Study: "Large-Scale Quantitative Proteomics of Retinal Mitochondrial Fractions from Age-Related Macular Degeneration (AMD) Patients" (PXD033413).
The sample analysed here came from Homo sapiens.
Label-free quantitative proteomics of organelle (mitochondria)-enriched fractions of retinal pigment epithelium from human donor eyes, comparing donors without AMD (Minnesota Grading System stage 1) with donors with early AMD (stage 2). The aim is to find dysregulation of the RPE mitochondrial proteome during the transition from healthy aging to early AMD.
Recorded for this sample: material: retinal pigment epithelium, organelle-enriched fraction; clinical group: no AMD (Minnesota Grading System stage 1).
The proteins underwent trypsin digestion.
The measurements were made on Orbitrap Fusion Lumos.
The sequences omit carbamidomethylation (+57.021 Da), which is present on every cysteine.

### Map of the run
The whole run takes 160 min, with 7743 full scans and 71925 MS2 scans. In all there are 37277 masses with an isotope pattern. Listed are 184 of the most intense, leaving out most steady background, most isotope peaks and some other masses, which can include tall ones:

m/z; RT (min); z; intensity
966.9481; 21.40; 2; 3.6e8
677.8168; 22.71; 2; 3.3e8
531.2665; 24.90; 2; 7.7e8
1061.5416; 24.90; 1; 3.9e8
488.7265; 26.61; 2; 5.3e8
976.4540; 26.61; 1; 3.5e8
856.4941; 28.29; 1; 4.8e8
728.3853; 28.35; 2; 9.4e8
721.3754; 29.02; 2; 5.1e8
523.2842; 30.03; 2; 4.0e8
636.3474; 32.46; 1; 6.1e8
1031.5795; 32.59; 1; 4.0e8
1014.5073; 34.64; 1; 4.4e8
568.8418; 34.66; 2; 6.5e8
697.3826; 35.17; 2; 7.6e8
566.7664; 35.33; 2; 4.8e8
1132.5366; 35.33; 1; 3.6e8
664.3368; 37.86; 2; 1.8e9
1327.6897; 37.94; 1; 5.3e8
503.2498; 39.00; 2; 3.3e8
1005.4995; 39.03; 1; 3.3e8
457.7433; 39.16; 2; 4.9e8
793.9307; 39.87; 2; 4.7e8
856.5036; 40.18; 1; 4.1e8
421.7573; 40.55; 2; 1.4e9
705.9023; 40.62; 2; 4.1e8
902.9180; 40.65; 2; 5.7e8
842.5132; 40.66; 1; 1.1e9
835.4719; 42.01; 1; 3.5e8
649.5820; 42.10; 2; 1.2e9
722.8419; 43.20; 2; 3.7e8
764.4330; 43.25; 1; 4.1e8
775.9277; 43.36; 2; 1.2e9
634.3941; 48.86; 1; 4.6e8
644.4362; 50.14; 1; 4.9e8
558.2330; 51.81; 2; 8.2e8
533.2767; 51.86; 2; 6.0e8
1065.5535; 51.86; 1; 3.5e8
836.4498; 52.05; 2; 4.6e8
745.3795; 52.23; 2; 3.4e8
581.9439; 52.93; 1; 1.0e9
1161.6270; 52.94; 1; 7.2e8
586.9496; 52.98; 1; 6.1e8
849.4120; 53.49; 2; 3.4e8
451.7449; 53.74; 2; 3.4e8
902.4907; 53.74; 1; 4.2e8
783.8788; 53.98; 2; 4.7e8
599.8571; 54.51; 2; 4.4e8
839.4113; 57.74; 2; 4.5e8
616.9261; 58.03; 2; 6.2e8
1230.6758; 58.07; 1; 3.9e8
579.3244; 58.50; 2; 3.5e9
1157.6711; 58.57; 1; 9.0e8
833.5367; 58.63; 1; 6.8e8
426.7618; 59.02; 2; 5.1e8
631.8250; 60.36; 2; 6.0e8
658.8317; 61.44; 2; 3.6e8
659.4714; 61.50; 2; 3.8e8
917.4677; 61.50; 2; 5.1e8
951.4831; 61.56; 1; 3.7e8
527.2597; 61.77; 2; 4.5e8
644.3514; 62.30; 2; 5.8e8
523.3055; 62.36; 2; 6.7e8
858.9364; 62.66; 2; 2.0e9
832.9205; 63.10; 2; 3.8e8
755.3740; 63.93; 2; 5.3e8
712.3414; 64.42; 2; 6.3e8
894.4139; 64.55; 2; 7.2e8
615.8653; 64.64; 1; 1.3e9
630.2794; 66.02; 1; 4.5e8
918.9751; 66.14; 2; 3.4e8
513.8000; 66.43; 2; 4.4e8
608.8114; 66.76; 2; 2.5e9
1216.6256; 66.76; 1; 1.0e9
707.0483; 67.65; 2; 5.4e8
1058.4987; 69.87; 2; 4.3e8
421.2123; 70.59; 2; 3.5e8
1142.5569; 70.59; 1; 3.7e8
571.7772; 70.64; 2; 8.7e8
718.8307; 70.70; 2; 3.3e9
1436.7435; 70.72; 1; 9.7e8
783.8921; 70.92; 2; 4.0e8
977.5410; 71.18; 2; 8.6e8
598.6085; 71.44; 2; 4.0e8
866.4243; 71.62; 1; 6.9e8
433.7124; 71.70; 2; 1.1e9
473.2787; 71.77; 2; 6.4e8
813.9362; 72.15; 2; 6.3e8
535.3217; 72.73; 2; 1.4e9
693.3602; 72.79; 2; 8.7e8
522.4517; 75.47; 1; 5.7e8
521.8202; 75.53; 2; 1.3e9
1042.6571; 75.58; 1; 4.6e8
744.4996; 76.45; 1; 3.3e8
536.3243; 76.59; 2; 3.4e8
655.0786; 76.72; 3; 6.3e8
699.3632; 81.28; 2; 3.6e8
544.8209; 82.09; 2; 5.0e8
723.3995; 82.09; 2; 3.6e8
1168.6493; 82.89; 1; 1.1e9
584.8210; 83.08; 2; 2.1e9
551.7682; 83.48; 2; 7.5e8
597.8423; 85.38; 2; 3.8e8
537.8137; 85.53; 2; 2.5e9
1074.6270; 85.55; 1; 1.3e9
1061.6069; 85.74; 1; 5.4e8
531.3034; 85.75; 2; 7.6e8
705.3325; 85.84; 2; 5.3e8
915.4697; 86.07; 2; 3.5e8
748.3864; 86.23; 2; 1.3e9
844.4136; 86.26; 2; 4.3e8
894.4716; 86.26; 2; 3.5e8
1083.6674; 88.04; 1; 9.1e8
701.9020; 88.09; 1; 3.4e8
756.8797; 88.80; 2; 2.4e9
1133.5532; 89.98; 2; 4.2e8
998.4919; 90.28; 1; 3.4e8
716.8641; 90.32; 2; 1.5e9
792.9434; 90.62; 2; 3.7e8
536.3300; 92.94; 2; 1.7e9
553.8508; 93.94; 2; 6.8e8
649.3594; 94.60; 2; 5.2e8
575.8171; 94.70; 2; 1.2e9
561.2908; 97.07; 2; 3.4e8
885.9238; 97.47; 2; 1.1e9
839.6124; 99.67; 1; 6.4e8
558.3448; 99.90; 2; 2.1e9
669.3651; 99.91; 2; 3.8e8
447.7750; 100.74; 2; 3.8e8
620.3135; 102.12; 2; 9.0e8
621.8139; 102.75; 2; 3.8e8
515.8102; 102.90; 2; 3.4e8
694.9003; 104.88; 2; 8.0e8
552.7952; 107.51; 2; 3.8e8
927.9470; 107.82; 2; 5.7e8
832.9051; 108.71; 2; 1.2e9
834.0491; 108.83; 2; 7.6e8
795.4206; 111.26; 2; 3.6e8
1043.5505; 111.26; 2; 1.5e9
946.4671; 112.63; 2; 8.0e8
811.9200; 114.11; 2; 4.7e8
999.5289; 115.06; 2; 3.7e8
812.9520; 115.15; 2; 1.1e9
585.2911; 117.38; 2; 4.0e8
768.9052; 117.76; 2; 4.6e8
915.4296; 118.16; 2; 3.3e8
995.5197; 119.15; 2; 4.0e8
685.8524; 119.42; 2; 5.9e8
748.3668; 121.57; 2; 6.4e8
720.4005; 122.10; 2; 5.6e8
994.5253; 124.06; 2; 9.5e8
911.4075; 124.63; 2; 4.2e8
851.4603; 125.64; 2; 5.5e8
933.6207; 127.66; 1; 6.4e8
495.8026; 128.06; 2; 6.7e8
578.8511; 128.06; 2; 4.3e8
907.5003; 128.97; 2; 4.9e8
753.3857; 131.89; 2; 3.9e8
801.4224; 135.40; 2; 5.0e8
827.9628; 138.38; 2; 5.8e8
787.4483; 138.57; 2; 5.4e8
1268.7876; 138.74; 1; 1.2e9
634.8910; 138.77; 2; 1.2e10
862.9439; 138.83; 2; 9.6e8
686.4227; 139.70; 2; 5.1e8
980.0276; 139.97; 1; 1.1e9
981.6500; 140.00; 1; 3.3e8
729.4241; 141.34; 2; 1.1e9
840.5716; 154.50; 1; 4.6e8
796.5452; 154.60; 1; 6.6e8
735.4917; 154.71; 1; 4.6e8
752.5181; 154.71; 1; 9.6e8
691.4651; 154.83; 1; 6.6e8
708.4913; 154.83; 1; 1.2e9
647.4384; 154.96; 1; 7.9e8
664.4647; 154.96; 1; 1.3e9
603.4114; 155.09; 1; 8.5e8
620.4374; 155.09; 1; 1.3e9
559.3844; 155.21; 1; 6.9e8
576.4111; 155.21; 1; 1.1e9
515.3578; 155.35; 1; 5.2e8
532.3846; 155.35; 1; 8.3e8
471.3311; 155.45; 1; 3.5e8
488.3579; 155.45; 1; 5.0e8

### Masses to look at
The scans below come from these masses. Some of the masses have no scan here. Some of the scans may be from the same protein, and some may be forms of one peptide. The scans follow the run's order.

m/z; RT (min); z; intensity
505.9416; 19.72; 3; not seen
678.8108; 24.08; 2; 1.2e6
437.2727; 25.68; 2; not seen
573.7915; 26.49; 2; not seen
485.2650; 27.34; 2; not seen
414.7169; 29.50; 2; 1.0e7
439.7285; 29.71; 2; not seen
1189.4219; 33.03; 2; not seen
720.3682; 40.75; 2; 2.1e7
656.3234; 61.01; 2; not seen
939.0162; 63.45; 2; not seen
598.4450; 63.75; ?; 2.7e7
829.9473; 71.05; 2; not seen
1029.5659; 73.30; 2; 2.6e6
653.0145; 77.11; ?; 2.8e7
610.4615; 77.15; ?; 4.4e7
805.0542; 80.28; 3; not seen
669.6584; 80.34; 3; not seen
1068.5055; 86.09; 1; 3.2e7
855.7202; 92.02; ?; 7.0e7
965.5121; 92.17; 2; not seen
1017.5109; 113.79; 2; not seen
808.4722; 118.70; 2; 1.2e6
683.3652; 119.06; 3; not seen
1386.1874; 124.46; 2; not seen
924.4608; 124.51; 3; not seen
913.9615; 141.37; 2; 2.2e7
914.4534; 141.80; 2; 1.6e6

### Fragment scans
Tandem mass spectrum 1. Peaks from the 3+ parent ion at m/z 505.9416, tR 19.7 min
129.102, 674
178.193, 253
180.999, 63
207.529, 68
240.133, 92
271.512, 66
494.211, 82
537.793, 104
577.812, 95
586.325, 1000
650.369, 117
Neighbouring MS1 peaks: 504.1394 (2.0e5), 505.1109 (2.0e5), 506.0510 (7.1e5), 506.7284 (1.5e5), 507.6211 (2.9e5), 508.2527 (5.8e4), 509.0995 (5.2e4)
Annotated peaks:
ion	m/z
y9++	537.793
y10++ +P	586.325
y11++ +K	650.369
y10-NH3++	577.812
Call: SEKPSTAHHRPLR, 0.90
From: Protein spire homolog 1 (SPIRE1, Q08AE8)

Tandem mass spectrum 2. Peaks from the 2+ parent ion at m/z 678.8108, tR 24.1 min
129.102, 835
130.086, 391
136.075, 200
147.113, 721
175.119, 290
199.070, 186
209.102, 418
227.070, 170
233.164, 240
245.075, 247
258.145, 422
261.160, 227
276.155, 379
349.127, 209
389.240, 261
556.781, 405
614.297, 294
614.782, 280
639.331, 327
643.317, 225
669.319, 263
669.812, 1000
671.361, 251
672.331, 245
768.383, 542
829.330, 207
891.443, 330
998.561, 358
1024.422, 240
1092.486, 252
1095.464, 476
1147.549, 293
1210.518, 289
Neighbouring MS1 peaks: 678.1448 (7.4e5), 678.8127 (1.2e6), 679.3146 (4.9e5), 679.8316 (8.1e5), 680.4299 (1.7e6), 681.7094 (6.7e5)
Annotated peaks:
ion	m/z
y1 +K	147.113
y2 +E	276.155
y3 +L	389.240
y5 +SY	639.331
y6 +E	768.383
y9++ +SEK	556.781
y10++ +D	614.297
b2 +ED	245.075
b10	1210.518
y1-H2O	129.102
y1-NH3	130.086
y2-H2O	258.145
b2-H2O	227.070
p-H2O++	669.812
immonium Y	136.075
Call: EDSEKESYLEK, 0.99
From: Protein C3orf33 (C3orf33, Q6P1S2)

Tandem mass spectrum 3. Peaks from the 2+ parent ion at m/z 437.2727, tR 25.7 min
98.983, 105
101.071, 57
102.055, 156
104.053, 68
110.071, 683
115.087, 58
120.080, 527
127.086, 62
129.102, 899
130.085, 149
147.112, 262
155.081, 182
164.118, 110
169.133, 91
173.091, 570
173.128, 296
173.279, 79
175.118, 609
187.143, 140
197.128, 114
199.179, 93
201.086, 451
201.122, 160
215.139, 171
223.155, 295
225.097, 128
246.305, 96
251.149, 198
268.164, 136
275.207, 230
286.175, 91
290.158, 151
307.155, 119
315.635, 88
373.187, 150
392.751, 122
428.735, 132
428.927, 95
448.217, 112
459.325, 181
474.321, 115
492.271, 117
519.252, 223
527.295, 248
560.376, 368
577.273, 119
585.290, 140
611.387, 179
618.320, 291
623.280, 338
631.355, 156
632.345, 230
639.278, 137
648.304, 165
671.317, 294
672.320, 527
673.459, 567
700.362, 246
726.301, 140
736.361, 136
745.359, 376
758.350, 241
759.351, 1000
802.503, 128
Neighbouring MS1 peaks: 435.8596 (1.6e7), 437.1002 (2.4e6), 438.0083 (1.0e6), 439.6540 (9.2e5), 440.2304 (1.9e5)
Annotated peaks:
ion	m/z
y1 +K	147.112
y2 +K	275.207
y4 +AL	459.325
y5 +T	560.376
y6 +L	673.459
y7 +E	802.503
b2 +AE	201.086
y1-H2O	129.102
y1-NH3	130.085
y7-H2O++	392.751
a2	173.091
a3	286.175
immonium E	102.055
Call: AELTALKK, 0.99
From: Protein C3orf33 (C3orf33, Q6P1S2)

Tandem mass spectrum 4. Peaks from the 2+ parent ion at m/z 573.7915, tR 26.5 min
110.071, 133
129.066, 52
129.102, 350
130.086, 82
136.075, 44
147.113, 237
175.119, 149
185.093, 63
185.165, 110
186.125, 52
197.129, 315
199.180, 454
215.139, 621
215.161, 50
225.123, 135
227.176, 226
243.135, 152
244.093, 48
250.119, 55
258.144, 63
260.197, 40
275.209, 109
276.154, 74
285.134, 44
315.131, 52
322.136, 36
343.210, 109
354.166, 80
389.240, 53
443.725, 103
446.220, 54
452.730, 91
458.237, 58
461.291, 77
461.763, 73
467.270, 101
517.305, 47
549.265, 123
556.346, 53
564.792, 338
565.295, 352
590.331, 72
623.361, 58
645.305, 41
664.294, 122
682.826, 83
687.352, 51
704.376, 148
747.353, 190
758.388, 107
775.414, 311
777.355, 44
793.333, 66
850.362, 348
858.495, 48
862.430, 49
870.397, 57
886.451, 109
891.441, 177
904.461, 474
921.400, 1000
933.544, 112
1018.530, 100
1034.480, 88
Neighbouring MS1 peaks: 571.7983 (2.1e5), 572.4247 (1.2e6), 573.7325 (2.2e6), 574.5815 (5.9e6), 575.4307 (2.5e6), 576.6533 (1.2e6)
Annotated peaks:
ion	m/z
y1 +K	147.113
y2 +K	275.209
y3 +W	461.291
y4 +E	590.331
y5 +N	704.376
y6 +A	775.414
y7 +E	904.461
y7++	452.730
b2 +EI	243.135
y1-H2O	129.102
y1-NH3	130.086
y5-NH3	687.352
y6-NH3	758.388
y7-H2O	886.451
y7-H2O++	443.725
b2-H2O	225.123
b3-H2O	354.166
a2	215.139
p-H2O++	564.792
int EAN	315.131
p-H2O++ isotope	565.295
Call: EIEANEWKK, 0.99
From: Transforming acidic coiled-coil-containing protein 1 (TACC1, O75410)

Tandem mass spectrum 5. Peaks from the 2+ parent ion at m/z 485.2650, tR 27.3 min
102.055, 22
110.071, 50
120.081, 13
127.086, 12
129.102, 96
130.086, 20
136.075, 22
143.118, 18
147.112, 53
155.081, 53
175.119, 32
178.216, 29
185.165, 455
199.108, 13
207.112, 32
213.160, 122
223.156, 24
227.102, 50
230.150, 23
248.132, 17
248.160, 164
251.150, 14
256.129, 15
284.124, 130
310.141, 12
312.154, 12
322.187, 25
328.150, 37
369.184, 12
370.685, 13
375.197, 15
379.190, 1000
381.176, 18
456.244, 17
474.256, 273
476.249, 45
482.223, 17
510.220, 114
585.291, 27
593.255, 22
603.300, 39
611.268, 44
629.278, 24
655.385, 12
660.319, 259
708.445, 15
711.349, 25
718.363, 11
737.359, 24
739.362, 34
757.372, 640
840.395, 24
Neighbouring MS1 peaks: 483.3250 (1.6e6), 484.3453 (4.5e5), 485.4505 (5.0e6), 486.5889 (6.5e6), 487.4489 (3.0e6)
Annotated peaks:
ion	m/z
y1 +K	147.112
y2 +T	248.160
y4 +PE	474.256
y5 +E	603.300
y6 +G	660.319
y7 +P	757.372
y7++	379.190
b2 +LV	213.160
y1-H2O	129.102
y1-NH3	130.086
y2-H2O	230.150
y4-H2O	456.244
y5-H2O	585.291
y7-H2O	739.362
a2	185.165
int PG-CO	127.086
int PG	155.081
int EP-CO	199.108
int EP	227.102
int PGE	284.124
int PET-H2O	310.141
int PET	328.150
int PGEP	381.176
int PGEPE	510.220
int PGEPET	611.268
immonium E	102.055
Call: LVPGEPETK, 0.99
From: Sushi domain-containing protein 5 (SUSD5, O60279)

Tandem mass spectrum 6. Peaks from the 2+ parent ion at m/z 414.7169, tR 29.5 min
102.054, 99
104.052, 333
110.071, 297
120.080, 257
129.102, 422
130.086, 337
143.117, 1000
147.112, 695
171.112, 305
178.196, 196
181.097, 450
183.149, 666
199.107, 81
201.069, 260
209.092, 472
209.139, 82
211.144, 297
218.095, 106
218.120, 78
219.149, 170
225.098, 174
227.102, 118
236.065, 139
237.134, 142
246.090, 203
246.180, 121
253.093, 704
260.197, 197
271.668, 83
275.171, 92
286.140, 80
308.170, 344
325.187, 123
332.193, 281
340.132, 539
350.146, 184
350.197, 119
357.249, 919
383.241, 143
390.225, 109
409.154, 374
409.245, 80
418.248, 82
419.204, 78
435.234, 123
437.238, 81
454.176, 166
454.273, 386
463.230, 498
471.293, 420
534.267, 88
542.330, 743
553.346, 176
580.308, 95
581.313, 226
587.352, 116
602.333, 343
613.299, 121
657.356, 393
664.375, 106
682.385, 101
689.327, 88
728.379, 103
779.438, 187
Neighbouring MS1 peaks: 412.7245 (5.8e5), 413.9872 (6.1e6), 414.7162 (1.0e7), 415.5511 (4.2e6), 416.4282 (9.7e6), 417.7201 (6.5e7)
Annotated peaks:
ion	m/z
y1 +K	147.112
y2 +I	260.197
y3 +P	357.249
y4 +N	471.293
y5 +M	602.333
y6++ +P	350.197
b2 +EP	227.102
y1-H2O	129.102
y1-NH3	130.086
b2-H2O	209.092
b3-H2O	340.132
b4-H2O	454.176
a1	102.054
a2	199.107
int NPI	325.187
immonium M	104.052
Call: EPMNPIK, 0.99
From: Inorganic pyrophosphatase 2, mitochondrial (PPA2, Q9H2U2)
Looks chimeric with: DHPLPEVAHVK/3 at m/z 414.56, with y2 246.180, b2 253.093, b3 350.146, y3 383.241, b4 463.230, y5 553.346, y6 682.385, b6 689.327, y7 779.438

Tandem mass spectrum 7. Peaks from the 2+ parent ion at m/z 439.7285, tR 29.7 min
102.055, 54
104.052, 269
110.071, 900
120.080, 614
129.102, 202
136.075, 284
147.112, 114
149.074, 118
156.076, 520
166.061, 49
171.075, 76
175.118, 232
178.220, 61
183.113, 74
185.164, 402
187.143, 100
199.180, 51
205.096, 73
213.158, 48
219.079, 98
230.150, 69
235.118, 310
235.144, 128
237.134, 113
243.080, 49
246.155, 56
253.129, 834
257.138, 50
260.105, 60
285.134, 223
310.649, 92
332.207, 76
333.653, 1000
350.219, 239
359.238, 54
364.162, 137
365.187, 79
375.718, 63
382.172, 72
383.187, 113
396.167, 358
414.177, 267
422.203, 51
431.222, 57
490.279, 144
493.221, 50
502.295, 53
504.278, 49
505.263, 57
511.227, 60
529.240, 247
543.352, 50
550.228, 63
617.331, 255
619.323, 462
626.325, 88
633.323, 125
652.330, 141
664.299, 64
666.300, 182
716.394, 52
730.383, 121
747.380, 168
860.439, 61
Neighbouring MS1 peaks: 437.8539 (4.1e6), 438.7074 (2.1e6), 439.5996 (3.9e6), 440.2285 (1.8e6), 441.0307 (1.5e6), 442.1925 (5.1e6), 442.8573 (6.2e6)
Annotated peaks:
ion	m/z
y1 +H	156.076
y2 +P	253.129
y3 +E	382.172
y4 +F	529.240
y5 +H	666.300
y5++	333.653
y6++ +V	383.187
b2 +LV	213.158
b3 +H	350.219
b5 +FE	626.325
y2-H2O	235.118
y3-H2O	364.162
y4-H2O	511.227
b3-H2O	332.207
a2	185.164
int VH	237.134
int HF-CO	257.138
int HF	285.134
int HFE-H2O	396.167
int HFE	414.177
immonium E	102.055
immonium H	110.071
immonium F	120.080
Call: LVHFEPH, 0.99
From: Mitochondrial amidoxime-reducing component 1 (MTARC1, Q5VT66)

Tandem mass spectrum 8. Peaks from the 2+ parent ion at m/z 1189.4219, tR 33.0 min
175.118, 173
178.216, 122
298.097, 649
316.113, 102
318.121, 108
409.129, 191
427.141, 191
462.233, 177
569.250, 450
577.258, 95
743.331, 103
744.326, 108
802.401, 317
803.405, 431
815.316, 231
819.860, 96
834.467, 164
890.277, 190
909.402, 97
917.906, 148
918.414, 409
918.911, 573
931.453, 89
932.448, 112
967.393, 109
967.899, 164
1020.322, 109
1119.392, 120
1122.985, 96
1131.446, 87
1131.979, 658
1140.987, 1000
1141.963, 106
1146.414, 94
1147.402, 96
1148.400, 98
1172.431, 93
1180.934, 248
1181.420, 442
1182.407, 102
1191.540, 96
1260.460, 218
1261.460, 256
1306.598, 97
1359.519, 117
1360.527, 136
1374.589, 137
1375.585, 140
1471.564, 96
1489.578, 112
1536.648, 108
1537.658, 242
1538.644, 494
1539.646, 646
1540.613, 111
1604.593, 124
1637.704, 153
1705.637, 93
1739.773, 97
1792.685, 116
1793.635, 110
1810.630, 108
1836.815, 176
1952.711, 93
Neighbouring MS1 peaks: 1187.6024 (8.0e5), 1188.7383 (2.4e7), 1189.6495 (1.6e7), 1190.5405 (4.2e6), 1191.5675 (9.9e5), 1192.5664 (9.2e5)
Annotated peaks:
ion	m/z
y1 +R	175.118
y4 +AYC	569.250
y6 +MD	815.316
y9 +SED	1146.414
y10 +N	1260.460
y11 +V	1359.519
b2 +HC	298.097
b3 +E	427.141
b7	890.277
y2-NH3	318.121
b3-H2O	409.129
y10 isotope	1261.460
y11 isotope	1360.527
Call: HCECSTDEVNSEDMDAYCR, 0.99
From: Integrin beta-1 (ITGB1, P05556)

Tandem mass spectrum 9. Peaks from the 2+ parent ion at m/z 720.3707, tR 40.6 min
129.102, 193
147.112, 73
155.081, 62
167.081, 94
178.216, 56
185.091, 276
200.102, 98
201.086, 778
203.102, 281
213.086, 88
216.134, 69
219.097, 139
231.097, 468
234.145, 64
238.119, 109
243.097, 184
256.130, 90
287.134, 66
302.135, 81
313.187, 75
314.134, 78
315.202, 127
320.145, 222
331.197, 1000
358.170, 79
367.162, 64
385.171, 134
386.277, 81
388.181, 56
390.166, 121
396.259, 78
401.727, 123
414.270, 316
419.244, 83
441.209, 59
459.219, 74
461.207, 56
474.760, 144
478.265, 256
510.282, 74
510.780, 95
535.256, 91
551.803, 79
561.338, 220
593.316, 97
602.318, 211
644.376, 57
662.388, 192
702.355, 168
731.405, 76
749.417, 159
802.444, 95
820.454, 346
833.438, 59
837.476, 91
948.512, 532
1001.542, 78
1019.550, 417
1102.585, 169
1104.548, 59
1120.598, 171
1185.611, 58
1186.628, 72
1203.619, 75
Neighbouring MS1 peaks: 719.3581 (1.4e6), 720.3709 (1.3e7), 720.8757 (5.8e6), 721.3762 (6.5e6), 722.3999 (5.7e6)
Annotated peaks:
ion	m/z
y2 +EA	219.097
y3 +T	320.145
b2 +KS	216.134
b3 +V	315.202
b4 +V	414.270
b5 +F	561.338
b6 +T	662.388
b7 +S	749.417
b8 +A	820.454
b9 +Q	948.512
b9++	474.760
b10 +A	1019.550
b10++	510.282
b11 +T	1120.598
y2-H2O	201.086
y3-H2O	302.135
b4-H2O	396.259
b6-H2O	644.376
b7-H2O	731.405
b8-H2O	802.444
b8-H2O++	401.727
b10-H2O	1001.542
b11-H2O	1102.585
b12-H2O++	602.318
a4	386.277
int TT-H2O	185.091
int AQ	200.102
int TT	203.102
int TE-H2O	213.086
int TE	231.097
int SAQ	287.134
int SAQA	358.170
int TSAQ	388.181
Call: KSVVFTSAQATTEA, 0.99
From: Carbonic anhydrase 14 (CA14, Q9ULX7)

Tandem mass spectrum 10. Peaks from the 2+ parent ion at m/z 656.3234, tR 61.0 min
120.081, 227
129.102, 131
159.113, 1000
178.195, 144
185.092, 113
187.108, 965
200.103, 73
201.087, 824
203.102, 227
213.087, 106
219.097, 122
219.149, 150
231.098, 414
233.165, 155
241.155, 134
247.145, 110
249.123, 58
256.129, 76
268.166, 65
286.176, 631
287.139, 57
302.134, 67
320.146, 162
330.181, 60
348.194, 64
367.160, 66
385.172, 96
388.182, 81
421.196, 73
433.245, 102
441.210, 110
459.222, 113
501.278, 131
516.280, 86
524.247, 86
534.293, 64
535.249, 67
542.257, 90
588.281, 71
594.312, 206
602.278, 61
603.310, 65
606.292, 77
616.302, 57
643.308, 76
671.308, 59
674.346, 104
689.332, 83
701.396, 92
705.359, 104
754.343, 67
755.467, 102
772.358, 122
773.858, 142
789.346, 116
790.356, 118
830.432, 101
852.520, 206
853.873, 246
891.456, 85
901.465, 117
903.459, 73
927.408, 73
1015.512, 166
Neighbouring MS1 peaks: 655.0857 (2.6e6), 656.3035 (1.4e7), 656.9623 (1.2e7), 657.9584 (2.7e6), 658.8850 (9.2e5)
Compared with scan 9, the neutral mass is about 128.09 Da lighter. The peaks in common include scan 9's y2 and y3. Shifted by that mass: that scan's b3 to 187.108 (b2 here), b4 to 286.176 (b3 here), b5 to 433.245 (b4 here), b6 to 534.293 (b5 here), b10 to 891.456 (b9 here).
Annotated peaks:
ion	m/z
y2 +EA	219.097
y3 +T	320.146
y4 +T	421.196
b2 +SV	187.108
b3 +V	286.176
b4 +F	433.245
b5 +T	534.293
b9	891.456
y2-H2O	201.087
y3-H2O	302.134
y6-H2O	602.278
b3-H2O	268.166
b5-H2O	516.280
b6-H2O	603.310
b7-H2O	674.346
a2	159.113
int TT-H2O	185.092
int AQ	200.103
int TT	203.102
int TE-H2O	213.087
int VF-CO	219.149
int TE	231.098
int VF	247.145
int FT	249.123
int VFT-H2O	330.181
int VFT	348.194
int TSAQ	388.182
immonium F	120.081
Call: SVVFTSAQATTEA, 0.99
From: Carbonic anhydrase 14 (CA14, Q9ULX7)

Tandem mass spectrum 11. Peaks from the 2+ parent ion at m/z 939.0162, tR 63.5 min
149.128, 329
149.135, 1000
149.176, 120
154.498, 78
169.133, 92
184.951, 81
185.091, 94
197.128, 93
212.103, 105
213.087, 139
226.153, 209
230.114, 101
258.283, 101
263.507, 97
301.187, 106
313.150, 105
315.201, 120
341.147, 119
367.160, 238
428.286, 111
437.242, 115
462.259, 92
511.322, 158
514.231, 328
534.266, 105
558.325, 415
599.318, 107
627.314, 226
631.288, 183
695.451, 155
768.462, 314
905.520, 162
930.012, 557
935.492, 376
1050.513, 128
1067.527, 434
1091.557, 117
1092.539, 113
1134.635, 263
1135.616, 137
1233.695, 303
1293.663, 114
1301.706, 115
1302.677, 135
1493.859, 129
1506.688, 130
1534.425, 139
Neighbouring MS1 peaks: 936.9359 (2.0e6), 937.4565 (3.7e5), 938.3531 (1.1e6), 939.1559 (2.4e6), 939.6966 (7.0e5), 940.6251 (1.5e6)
Annotated peaks:
ion	m/z
y5	558.325
y7 +PL	768.462
y8 +H	905.520
y10 +TQ	1134.635
y11 +V	1233.695
y13 +FI	1493.859
b3 +QPS	313.150
b4-NH3	367.160
b5-NH3	514.231
b6-NH3	627.314
b10-H2O	1091.557
b10-NH3	1092.539
b12-H2O	1301.706
b12-NH3	1302.677
p-H2O++	930.012
Call: QPSAFIVTQHPLPNTVK, 0.90
From: Receptor-type tyrosine-protein phosphatase mu (PTPRM, P28827)

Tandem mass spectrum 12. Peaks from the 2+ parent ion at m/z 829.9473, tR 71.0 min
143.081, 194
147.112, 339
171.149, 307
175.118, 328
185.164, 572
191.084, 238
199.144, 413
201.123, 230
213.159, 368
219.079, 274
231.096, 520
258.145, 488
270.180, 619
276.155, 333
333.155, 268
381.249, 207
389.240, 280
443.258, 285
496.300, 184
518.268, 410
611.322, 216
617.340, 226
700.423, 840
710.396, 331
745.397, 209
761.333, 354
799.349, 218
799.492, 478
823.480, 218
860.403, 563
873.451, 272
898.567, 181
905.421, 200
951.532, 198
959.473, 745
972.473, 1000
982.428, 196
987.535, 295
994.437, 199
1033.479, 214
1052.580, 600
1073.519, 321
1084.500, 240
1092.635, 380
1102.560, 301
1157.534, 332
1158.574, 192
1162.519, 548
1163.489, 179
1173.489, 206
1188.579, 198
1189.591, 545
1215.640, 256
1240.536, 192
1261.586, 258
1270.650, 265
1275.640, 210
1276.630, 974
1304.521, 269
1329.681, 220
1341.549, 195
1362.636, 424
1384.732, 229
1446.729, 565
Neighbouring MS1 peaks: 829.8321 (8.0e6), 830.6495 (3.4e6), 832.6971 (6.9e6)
Annotated peaks:
ion	m/z
y1 +K	147.112
y2 +E	276.155
y3 +L	389.240
y6 +PTI	700.423
y7 +V	799.492
y8 +V	898.567
y10 +GH	1092.635
b3 +FGQ	333.155
b7	761.333
b8 +V	860.403
b9 +V	959.473
b12 +PTI	1270.650
y2-H2O	258.145
Call: FGQYAGHVVPTILEK, 0.99
From: Cytoskeleton-associated protein 5 (CKAP5, Q14008)
Looks chimeric with: VIGLSSDLQQVGGASAR/2 at m/z 829.45, with y1 175.118, b2 213.159, b3 270.180, y6 518.268, y8 745.397, y9 873.451

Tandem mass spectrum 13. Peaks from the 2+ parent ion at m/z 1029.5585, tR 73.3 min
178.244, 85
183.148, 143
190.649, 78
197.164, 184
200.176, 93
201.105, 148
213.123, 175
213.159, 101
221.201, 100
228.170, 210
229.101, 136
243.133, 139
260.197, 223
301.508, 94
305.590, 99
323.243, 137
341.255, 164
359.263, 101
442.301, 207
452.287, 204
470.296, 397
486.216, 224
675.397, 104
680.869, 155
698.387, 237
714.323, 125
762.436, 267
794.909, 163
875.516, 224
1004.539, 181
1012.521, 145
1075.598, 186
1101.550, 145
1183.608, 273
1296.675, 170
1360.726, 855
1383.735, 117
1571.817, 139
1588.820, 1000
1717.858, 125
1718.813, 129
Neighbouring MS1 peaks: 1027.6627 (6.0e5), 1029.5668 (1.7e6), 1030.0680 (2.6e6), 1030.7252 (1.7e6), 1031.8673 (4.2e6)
Annotated peaks:
ion	m/z
y2 +LK	260.197
y3 +V	359.263
y7	675.397
y8 +S	762.436
y9 +I	875.516
y11 +AE	1075.598
y14 +PST	1360.726
y14++	680.869
y16 +PM	1588.820
y16++	794.909
y17 +E	1717.858
b2 +KV	228.170
b3 +L	341.255
b4 +E	470.296
b6 +PM	698.387
b11	1183.608
b12 +I	1296.675
b13 +S	1383.735
b15 +TS	1571.817
b3-H2O	323.243
b4-H2O	452.287
a2	200.176
a4	442.301
int PM-CO	201.105
int VL	213.159
int PM	229.101
int LE	243.133
int PSTAE	486.216
Call: KVLEPMPSTAEISTSGAVLK, 0.99
From: Contactin-1 (CNTN1, Q12860)

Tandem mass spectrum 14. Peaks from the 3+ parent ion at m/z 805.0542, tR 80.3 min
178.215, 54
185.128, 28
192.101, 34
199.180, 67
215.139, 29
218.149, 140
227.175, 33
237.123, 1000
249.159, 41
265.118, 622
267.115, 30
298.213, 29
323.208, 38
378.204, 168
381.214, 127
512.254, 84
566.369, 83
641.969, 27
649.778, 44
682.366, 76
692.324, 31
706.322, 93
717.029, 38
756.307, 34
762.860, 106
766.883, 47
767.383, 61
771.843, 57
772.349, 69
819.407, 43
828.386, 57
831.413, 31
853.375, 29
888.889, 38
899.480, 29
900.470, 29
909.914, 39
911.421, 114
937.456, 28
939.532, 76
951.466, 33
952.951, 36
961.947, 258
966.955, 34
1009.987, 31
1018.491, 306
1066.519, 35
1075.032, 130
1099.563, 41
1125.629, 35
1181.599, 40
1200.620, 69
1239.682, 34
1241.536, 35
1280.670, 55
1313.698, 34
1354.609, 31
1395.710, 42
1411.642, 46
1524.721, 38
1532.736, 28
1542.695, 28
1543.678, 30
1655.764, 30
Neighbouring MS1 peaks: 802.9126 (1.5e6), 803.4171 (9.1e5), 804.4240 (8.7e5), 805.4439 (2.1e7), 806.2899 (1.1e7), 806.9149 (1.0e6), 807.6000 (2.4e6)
Annotated peaks:
ion	m/z
y2 +AK	218.149
y3 +Y	381.214
y4 +M	512.254
y6 +GI	682.366
y10	1181.599
y11 +V	1280.670
y12 +D	1395.710
y13 +H	1532.736
y13++	766.883
y14++ +E	831.413
y15++ +C	911.421
y16++ +T	961.947
y17++ +L	1018.491
y18++ +I	1075.032
b2 +TY	265.118
b3 +I	378.204
b16++	951.466
y16-H2O++	952.951
y17-NH3++	1009.987
y18-NH3++	1066.519
a2	237.123
int IL-CO	199.180
int LT	215.139
int IL	227.175
y13++ isotope	767.383
Call: TYILTCEHDVLRDDGIMYAK, 0.99
From: Neutral cholesterol ester hydrolase 1 (NCEH1, Q6PIU2)

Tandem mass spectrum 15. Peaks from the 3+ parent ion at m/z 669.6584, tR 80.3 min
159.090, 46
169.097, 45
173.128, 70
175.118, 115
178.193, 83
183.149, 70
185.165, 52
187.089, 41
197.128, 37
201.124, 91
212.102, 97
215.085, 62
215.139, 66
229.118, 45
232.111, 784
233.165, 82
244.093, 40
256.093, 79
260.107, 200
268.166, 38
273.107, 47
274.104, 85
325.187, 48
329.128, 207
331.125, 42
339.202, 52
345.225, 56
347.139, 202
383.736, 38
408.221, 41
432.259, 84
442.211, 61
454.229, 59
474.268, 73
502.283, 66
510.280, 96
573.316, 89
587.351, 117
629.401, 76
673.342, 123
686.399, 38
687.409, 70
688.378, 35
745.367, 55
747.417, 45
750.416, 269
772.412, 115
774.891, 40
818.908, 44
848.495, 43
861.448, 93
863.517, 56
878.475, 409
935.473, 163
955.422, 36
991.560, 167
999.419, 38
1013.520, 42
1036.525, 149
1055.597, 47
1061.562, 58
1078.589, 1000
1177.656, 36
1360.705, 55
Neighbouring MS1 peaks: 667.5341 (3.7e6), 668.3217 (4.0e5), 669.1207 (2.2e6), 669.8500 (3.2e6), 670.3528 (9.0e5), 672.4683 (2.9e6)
Annotated peaks:
ion	m/z
y1 +R	175.118
y4 +PHT	510.280
y5 +Y	673.342
y6 +V	772.412
y7 +Y	935.473
y8 +T	1036.525
y11 +PNL	1360.705
b3 +ASD	274.104
b3-H2O	256.093
Call: ASDIMEPNLTYVYPHTR, 0.90
From: H(+)/Cl(-) exchange transporter 6 (CLCN6, P51797)

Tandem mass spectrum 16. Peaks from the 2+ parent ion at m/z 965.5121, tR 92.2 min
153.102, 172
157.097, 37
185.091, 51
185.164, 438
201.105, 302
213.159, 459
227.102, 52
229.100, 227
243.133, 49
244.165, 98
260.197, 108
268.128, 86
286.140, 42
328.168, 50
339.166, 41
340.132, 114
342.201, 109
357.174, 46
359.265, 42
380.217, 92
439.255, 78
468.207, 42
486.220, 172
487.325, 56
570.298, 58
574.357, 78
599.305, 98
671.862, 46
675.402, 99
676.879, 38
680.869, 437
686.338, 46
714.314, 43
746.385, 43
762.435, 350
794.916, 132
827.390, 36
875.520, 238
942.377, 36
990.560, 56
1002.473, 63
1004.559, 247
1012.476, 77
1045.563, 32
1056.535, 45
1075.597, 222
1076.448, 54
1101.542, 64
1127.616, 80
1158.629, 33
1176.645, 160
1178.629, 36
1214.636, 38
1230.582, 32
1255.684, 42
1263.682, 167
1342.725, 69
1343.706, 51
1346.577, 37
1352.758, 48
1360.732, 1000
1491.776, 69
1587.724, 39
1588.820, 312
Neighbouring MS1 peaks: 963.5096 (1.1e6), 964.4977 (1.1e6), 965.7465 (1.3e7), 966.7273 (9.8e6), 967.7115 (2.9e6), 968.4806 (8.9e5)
Relative to scan 13, this peptide measures about 128.09 Da lighter. The peaks in common include scan 13's y7, y8, y9, y11, y14, y14++, y16 and y16++. Shifted by that mass: that scan's b3 to 213.159 (b2 here), b4 to 342.201 (b3 here), b6 to 570.298 (b5 here).
Annotated peaks:
ion	m/z
y2 +LK	260.197
y3 +V	359.265
y5 +GA	487.325
y6 +S	574.357
y7 +T	675.402
y8 +S	762.435
y9 +I	875.520
y10 +E	1004.559
y11 +A	1075.597
y12 +T	1176.645
y13 +S	1263.682
y14 +P	1360.732
y14++	680.869
y15 +M	1491.776
y15++	746.385
y16 +P	1588.820
y16++	794.916
b2 +VL	213.159
b3 +E	342.201
b4 +P	439.255
b5 +M	570.298
y12-H2O	1158.629
y14-H2O	1342.725
y14-NH3	1343.706
y14-H2O++	671.862
a2	185.164
int PS-CO	157.097
int PS	185.091
int PM-CO	201.105
int EP	227.102
int PM	229.100
int LE	243.133
int PST-H2O	268.128
int PST	286.140
int PSTA	357.174
int PSTAE	486.220
int PSTAEI	599.305
Call: VLEPMPSTAEISTSGAVLK, 0.99
From: Contactin-1 (CNTN1, Q12860)

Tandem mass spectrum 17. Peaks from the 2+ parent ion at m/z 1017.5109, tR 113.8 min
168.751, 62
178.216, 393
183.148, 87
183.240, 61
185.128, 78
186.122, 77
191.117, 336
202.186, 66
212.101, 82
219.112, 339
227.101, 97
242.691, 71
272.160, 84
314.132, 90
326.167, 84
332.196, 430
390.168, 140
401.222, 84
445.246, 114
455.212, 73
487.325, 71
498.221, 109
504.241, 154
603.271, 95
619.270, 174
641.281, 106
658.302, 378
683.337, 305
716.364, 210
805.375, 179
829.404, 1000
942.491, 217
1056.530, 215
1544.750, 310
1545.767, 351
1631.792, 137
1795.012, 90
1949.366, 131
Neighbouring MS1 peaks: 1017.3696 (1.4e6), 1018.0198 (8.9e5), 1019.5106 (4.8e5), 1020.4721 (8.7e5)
Annotated peaks: none made
Call: no peptide assigned

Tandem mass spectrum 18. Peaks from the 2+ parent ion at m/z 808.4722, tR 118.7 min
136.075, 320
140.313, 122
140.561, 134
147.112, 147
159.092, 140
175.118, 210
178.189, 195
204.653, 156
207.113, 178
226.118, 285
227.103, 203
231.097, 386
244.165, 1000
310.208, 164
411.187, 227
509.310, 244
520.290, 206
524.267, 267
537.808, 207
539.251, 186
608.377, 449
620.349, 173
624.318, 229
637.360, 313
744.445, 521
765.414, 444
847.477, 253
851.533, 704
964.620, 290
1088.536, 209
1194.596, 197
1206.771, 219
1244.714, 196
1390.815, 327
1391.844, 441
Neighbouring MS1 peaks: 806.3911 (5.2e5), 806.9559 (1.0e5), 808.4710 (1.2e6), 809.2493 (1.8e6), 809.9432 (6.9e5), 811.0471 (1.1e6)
Annotated peaks:
ion	m/z
y1 +K	147.112
y2 +P	244.165
y8	851.533
y9 +L	964.620
y13	1390.815
y14++ +P	744.445
b3 +AGP	226.118
b6 +PSE	539.251
b8 +IL	765.414
int PPSE	411.187
int PLVQA	509.310
int PPSEI	524.267
int PLVQAV	608.377
Call: AGPPSEILPLVQAVPK, 0.90
From: ATP-binding cassette sub-family C member 10 (ABCC10, Q5T3U5)

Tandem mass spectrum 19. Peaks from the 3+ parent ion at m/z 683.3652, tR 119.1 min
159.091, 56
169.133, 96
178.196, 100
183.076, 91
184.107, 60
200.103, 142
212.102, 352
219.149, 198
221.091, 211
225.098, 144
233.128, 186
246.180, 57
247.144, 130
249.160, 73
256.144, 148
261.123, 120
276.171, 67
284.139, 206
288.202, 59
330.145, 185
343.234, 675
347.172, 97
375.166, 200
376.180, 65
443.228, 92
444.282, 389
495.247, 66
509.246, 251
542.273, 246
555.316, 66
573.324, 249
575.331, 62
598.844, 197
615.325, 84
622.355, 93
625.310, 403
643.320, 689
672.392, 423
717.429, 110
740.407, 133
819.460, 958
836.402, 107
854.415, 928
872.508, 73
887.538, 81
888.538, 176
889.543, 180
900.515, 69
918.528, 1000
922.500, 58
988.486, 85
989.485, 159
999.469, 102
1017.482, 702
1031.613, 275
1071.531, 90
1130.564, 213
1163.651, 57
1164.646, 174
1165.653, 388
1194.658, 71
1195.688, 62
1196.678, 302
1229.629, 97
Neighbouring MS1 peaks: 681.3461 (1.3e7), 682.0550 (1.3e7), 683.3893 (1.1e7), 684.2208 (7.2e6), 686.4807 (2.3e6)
Annotated peaks: none made
Call: none found

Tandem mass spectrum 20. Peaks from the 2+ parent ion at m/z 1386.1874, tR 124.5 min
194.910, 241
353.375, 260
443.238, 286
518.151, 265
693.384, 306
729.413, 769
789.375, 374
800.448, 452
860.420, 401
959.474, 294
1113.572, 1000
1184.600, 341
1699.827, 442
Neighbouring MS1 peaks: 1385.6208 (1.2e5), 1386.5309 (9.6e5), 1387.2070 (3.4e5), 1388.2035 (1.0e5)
Annotated peaks:
ion	m/z
y7	729.413
y8 +A	800.448
y11 +PSE	1113.572
y12 +A	1184.600
y17	1699.827
b8	789.375
b9 +A	860.420
b10 +V	959.474
Call: GDGPYSLVAVINSAQDAPSEAPTEVGVK, 0.90
From: Contactin-1 (CNTN1, Q12860)

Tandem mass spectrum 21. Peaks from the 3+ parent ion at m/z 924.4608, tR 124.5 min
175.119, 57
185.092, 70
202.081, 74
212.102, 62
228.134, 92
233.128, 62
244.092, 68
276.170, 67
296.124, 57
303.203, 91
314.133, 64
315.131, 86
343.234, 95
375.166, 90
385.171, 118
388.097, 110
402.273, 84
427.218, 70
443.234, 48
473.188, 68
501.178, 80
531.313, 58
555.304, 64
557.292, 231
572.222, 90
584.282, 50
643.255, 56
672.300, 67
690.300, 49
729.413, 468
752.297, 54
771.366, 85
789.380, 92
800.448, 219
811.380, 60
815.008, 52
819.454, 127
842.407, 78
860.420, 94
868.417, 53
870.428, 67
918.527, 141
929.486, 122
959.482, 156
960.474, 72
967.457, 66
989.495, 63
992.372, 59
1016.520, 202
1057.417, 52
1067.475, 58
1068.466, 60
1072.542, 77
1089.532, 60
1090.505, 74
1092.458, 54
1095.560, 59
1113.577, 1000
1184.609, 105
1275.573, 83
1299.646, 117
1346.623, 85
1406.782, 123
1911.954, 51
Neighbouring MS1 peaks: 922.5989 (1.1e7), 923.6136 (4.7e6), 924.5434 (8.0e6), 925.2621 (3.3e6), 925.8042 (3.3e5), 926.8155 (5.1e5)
Same neutral mass as scan 20, at another charge and at about the same time. Shared peaks include scan 20's b8, b9, b10, y7, y8, y11 and y12.
Annotated peaks:
ion	m/z
y3 +GVK	303.203
y4 +V	402.273
y5 +E	531.313
y7 +PT	729.413
y8 +A	800.448
y9 +E	929.486
y10 +S	1016.520
y11 +P	1113.577
y11++	557.292
y12 +A	1184.609
y13 +D	1299.646
y19	1911.954
b7	690.300
b8 +V	789.380
b9 +A	860.420
b10 +V	959.482
y11-H2O	1095.560
b7-H2O	672.300
b8-H2O	771.366
b9-H2O	842.407
a3	202.081
int PS	185.092
int IN	228.134
int QD	244.092
int PSE-H2O	296.124
int PSE	314.133
int AQD	315.131
int APSE	385.171
int PTEV	427.218
Call: GDGPYSLVAVINSAQDAPSEAPTEVGVK, 0.99
From: Contactin-1 (CNTN1, Q12860)

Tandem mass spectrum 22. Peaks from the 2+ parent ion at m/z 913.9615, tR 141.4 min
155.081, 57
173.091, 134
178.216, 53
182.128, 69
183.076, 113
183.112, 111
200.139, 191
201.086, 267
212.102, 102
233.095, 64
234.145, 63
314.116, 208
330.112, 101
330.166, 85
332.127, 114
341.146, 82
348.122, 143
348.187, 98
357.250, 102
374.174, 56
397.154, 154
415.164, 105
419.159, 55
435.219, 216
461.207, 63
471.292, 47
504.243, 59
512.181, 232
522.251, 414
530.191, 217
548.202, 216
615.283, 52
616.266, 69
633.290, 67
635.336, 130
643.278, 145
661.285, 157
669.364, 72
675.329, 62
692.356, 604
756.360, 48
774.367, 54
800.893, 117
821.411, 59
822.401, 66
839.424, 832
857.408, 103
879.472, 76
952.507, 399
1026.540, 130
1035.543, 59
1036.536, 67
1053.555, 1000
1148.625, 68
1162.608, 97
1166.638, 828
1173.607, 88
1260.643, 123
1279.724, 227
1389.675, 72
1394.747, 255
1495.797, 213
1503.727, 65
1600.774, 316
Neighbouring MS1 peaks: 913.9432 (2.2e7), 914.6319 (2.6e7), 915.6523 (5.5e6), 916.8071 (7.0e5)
Annotated peaks:
ion	m/z
y2 +SK	234.145
y3 +N	348.187
y4 +S	435.219
y5 +S	522.251
y6 +L	635.336
y7 +G	692.356
y8 +F	839.424
y9 +L	952.507
y10 +T	1053.555
y11 +I	1166.638
y12 +I	1279.724
y13 +D	1394.747
y14 +T	1495.797
b2 +EA	201.086
b3 +M	332.127
b5 +TD	548.202
b6 +I	661.285
b7 +I	774.367
y5-H2O	504.243
y7-NH3	675.329
y8-H2O	821.411
y8-NH3	822.401
y10-H2O	1035.543
y10-NH3	1036.536
y11-H2O	1148.625
b2-H2O	183.076
b3-H2O	314.116
b4-H2O	415.164
b5-H2O	530.191
b6-H2O	643.278
b7-H2O	756.360
b8-H2O	857.408
a2	173.091
a6	633.290
int MT	233.095
int MTD-H2O	330.112
int TDI	330.166
int MTD	348.122
int AMTD	419.159
int MTDI	461.207
Call: EAMTDIITLFGLSSNSK, 0.99
From: Carnitine O-palmitoyltransferase 1, liver isoform (CPT1A, P50416)

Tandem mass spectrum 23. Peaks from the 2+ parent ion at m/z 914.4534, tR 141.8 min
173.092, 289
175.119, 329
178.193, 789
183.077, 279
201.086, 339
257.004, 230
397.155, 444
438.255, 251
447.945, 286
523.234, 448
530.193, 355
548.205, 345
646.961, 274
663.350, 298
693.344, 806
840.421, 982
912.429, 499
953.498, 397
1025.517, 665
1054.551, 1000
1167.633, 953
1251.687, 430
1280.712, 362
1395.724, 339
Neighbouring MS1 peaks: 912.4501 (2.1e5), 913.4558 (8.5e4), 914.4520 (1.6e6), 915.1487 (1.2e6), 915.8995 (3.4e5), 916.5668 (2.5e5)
Relative to scan 22, the neutral mass is about 0.98 Da heavier. Shared peaks include that scan's b2 and b5. Shifted by that mass: that scan's y5 to 523.234, y7 to 693.344, y8 to 840.421, y9 to 953.498, y10 to 1054.551.
Annotated peaks:
ion	m/z
y5	523.234
y7 +GL	693.344
y8 +F	840.421
y9 +L	953.498
y10 +T	1054.551
y11 +I	1167.633
y12 +I	1280.712
y13 +D	1395.724
b2 +EA	201.086
b5 +MTD	548.205
b2-H2O	183.077
b5-H2O	530.193
a2	173.092
Call: EAMTDIITLFGLSSN[Deamidated]SK, 0.85
From: Carnitine O-palmitoyltransferase 1, liver isoform (CPT1A, P50416)

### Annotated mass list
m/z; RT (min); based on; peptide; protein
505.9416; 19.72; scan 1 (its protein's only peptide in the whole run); SEKPSTAHHRPLR; SPIRE1 (rests on one peptide)
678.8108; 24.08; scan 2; EDSEKESYLEK; C3orf33
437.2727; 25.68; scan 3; AELTALKK; C3orf33
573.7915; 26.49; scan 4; EIEANEWKK; TACC1
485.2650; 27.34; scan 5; LVPGEPETK; SUSD5
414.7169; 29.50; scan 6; EPMNPIK; PPA2
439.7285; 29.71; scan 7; LVHFEPH; MTARC1
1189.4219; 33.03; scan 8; HCECSTDEVNSEDMDAYCR; ITGB1
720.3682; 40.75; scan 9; KSVVFTSAQATTEA; CA14
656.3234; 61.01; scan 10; SVVFTSAQATTEA; CA14
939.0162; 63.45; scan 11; QPSAFIVTQHPLPNTVK; PTPRM
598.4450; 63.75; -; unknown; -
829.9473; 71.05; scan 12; FGQYAGHVVPTILEK; CKAP5
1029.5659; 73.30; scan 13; KVLEPMPSTAEISTSGAVLK; CNTN1
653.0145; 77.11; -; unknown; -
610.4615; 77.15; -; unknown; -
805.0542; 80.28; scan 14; TYILTCEHDVLRDDGIMYAK; NCEH1
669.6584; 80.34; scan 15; ASDIMEPNLTYVYPHTR; CLCN6
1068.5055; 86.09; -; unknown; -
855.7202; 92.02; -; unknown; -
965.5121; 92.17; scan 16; VLEPMPSTAEISTSGAVLK; CNTN1
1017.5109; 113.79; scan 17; unknown; -
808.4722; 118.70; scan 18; AGPPSEILPLVQAVPK; ABCC10
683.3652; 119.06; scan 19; unknown; -
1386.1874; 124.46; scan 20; GDGPYSLVAVINSAQDAPSEAPTEVGVK; CNTN1
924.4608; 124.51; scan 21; GDGPYSLVAVINSAQDAPSEAPTEVGVK; CNTN1
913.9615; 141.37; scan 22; EAMTDIITLFGLSSNSK; CPT1A
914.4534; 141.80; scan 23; EAMTDIITLFGLSSN[Deamidated]SK; CPT1A

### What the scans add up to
- Scans 2 and 3: 2 peptides of Protein C3orf33 (C3orf33, Q6P1S2). These scans cover residues 204-211 and 218-228 of its 294 residues.
- Scans 9 and 10: 2 peptides of Carbonic anhydrase 14 (CA14, Q9ULX7). These scans cover residues 324-337 of its 337 residues.
- Scans 13, 16, 20 and 21: 3 peptides of Contactin-1 (CNTN1, Q12860). These scans cover residues 277-296 and 791-818 of its 1018 residues.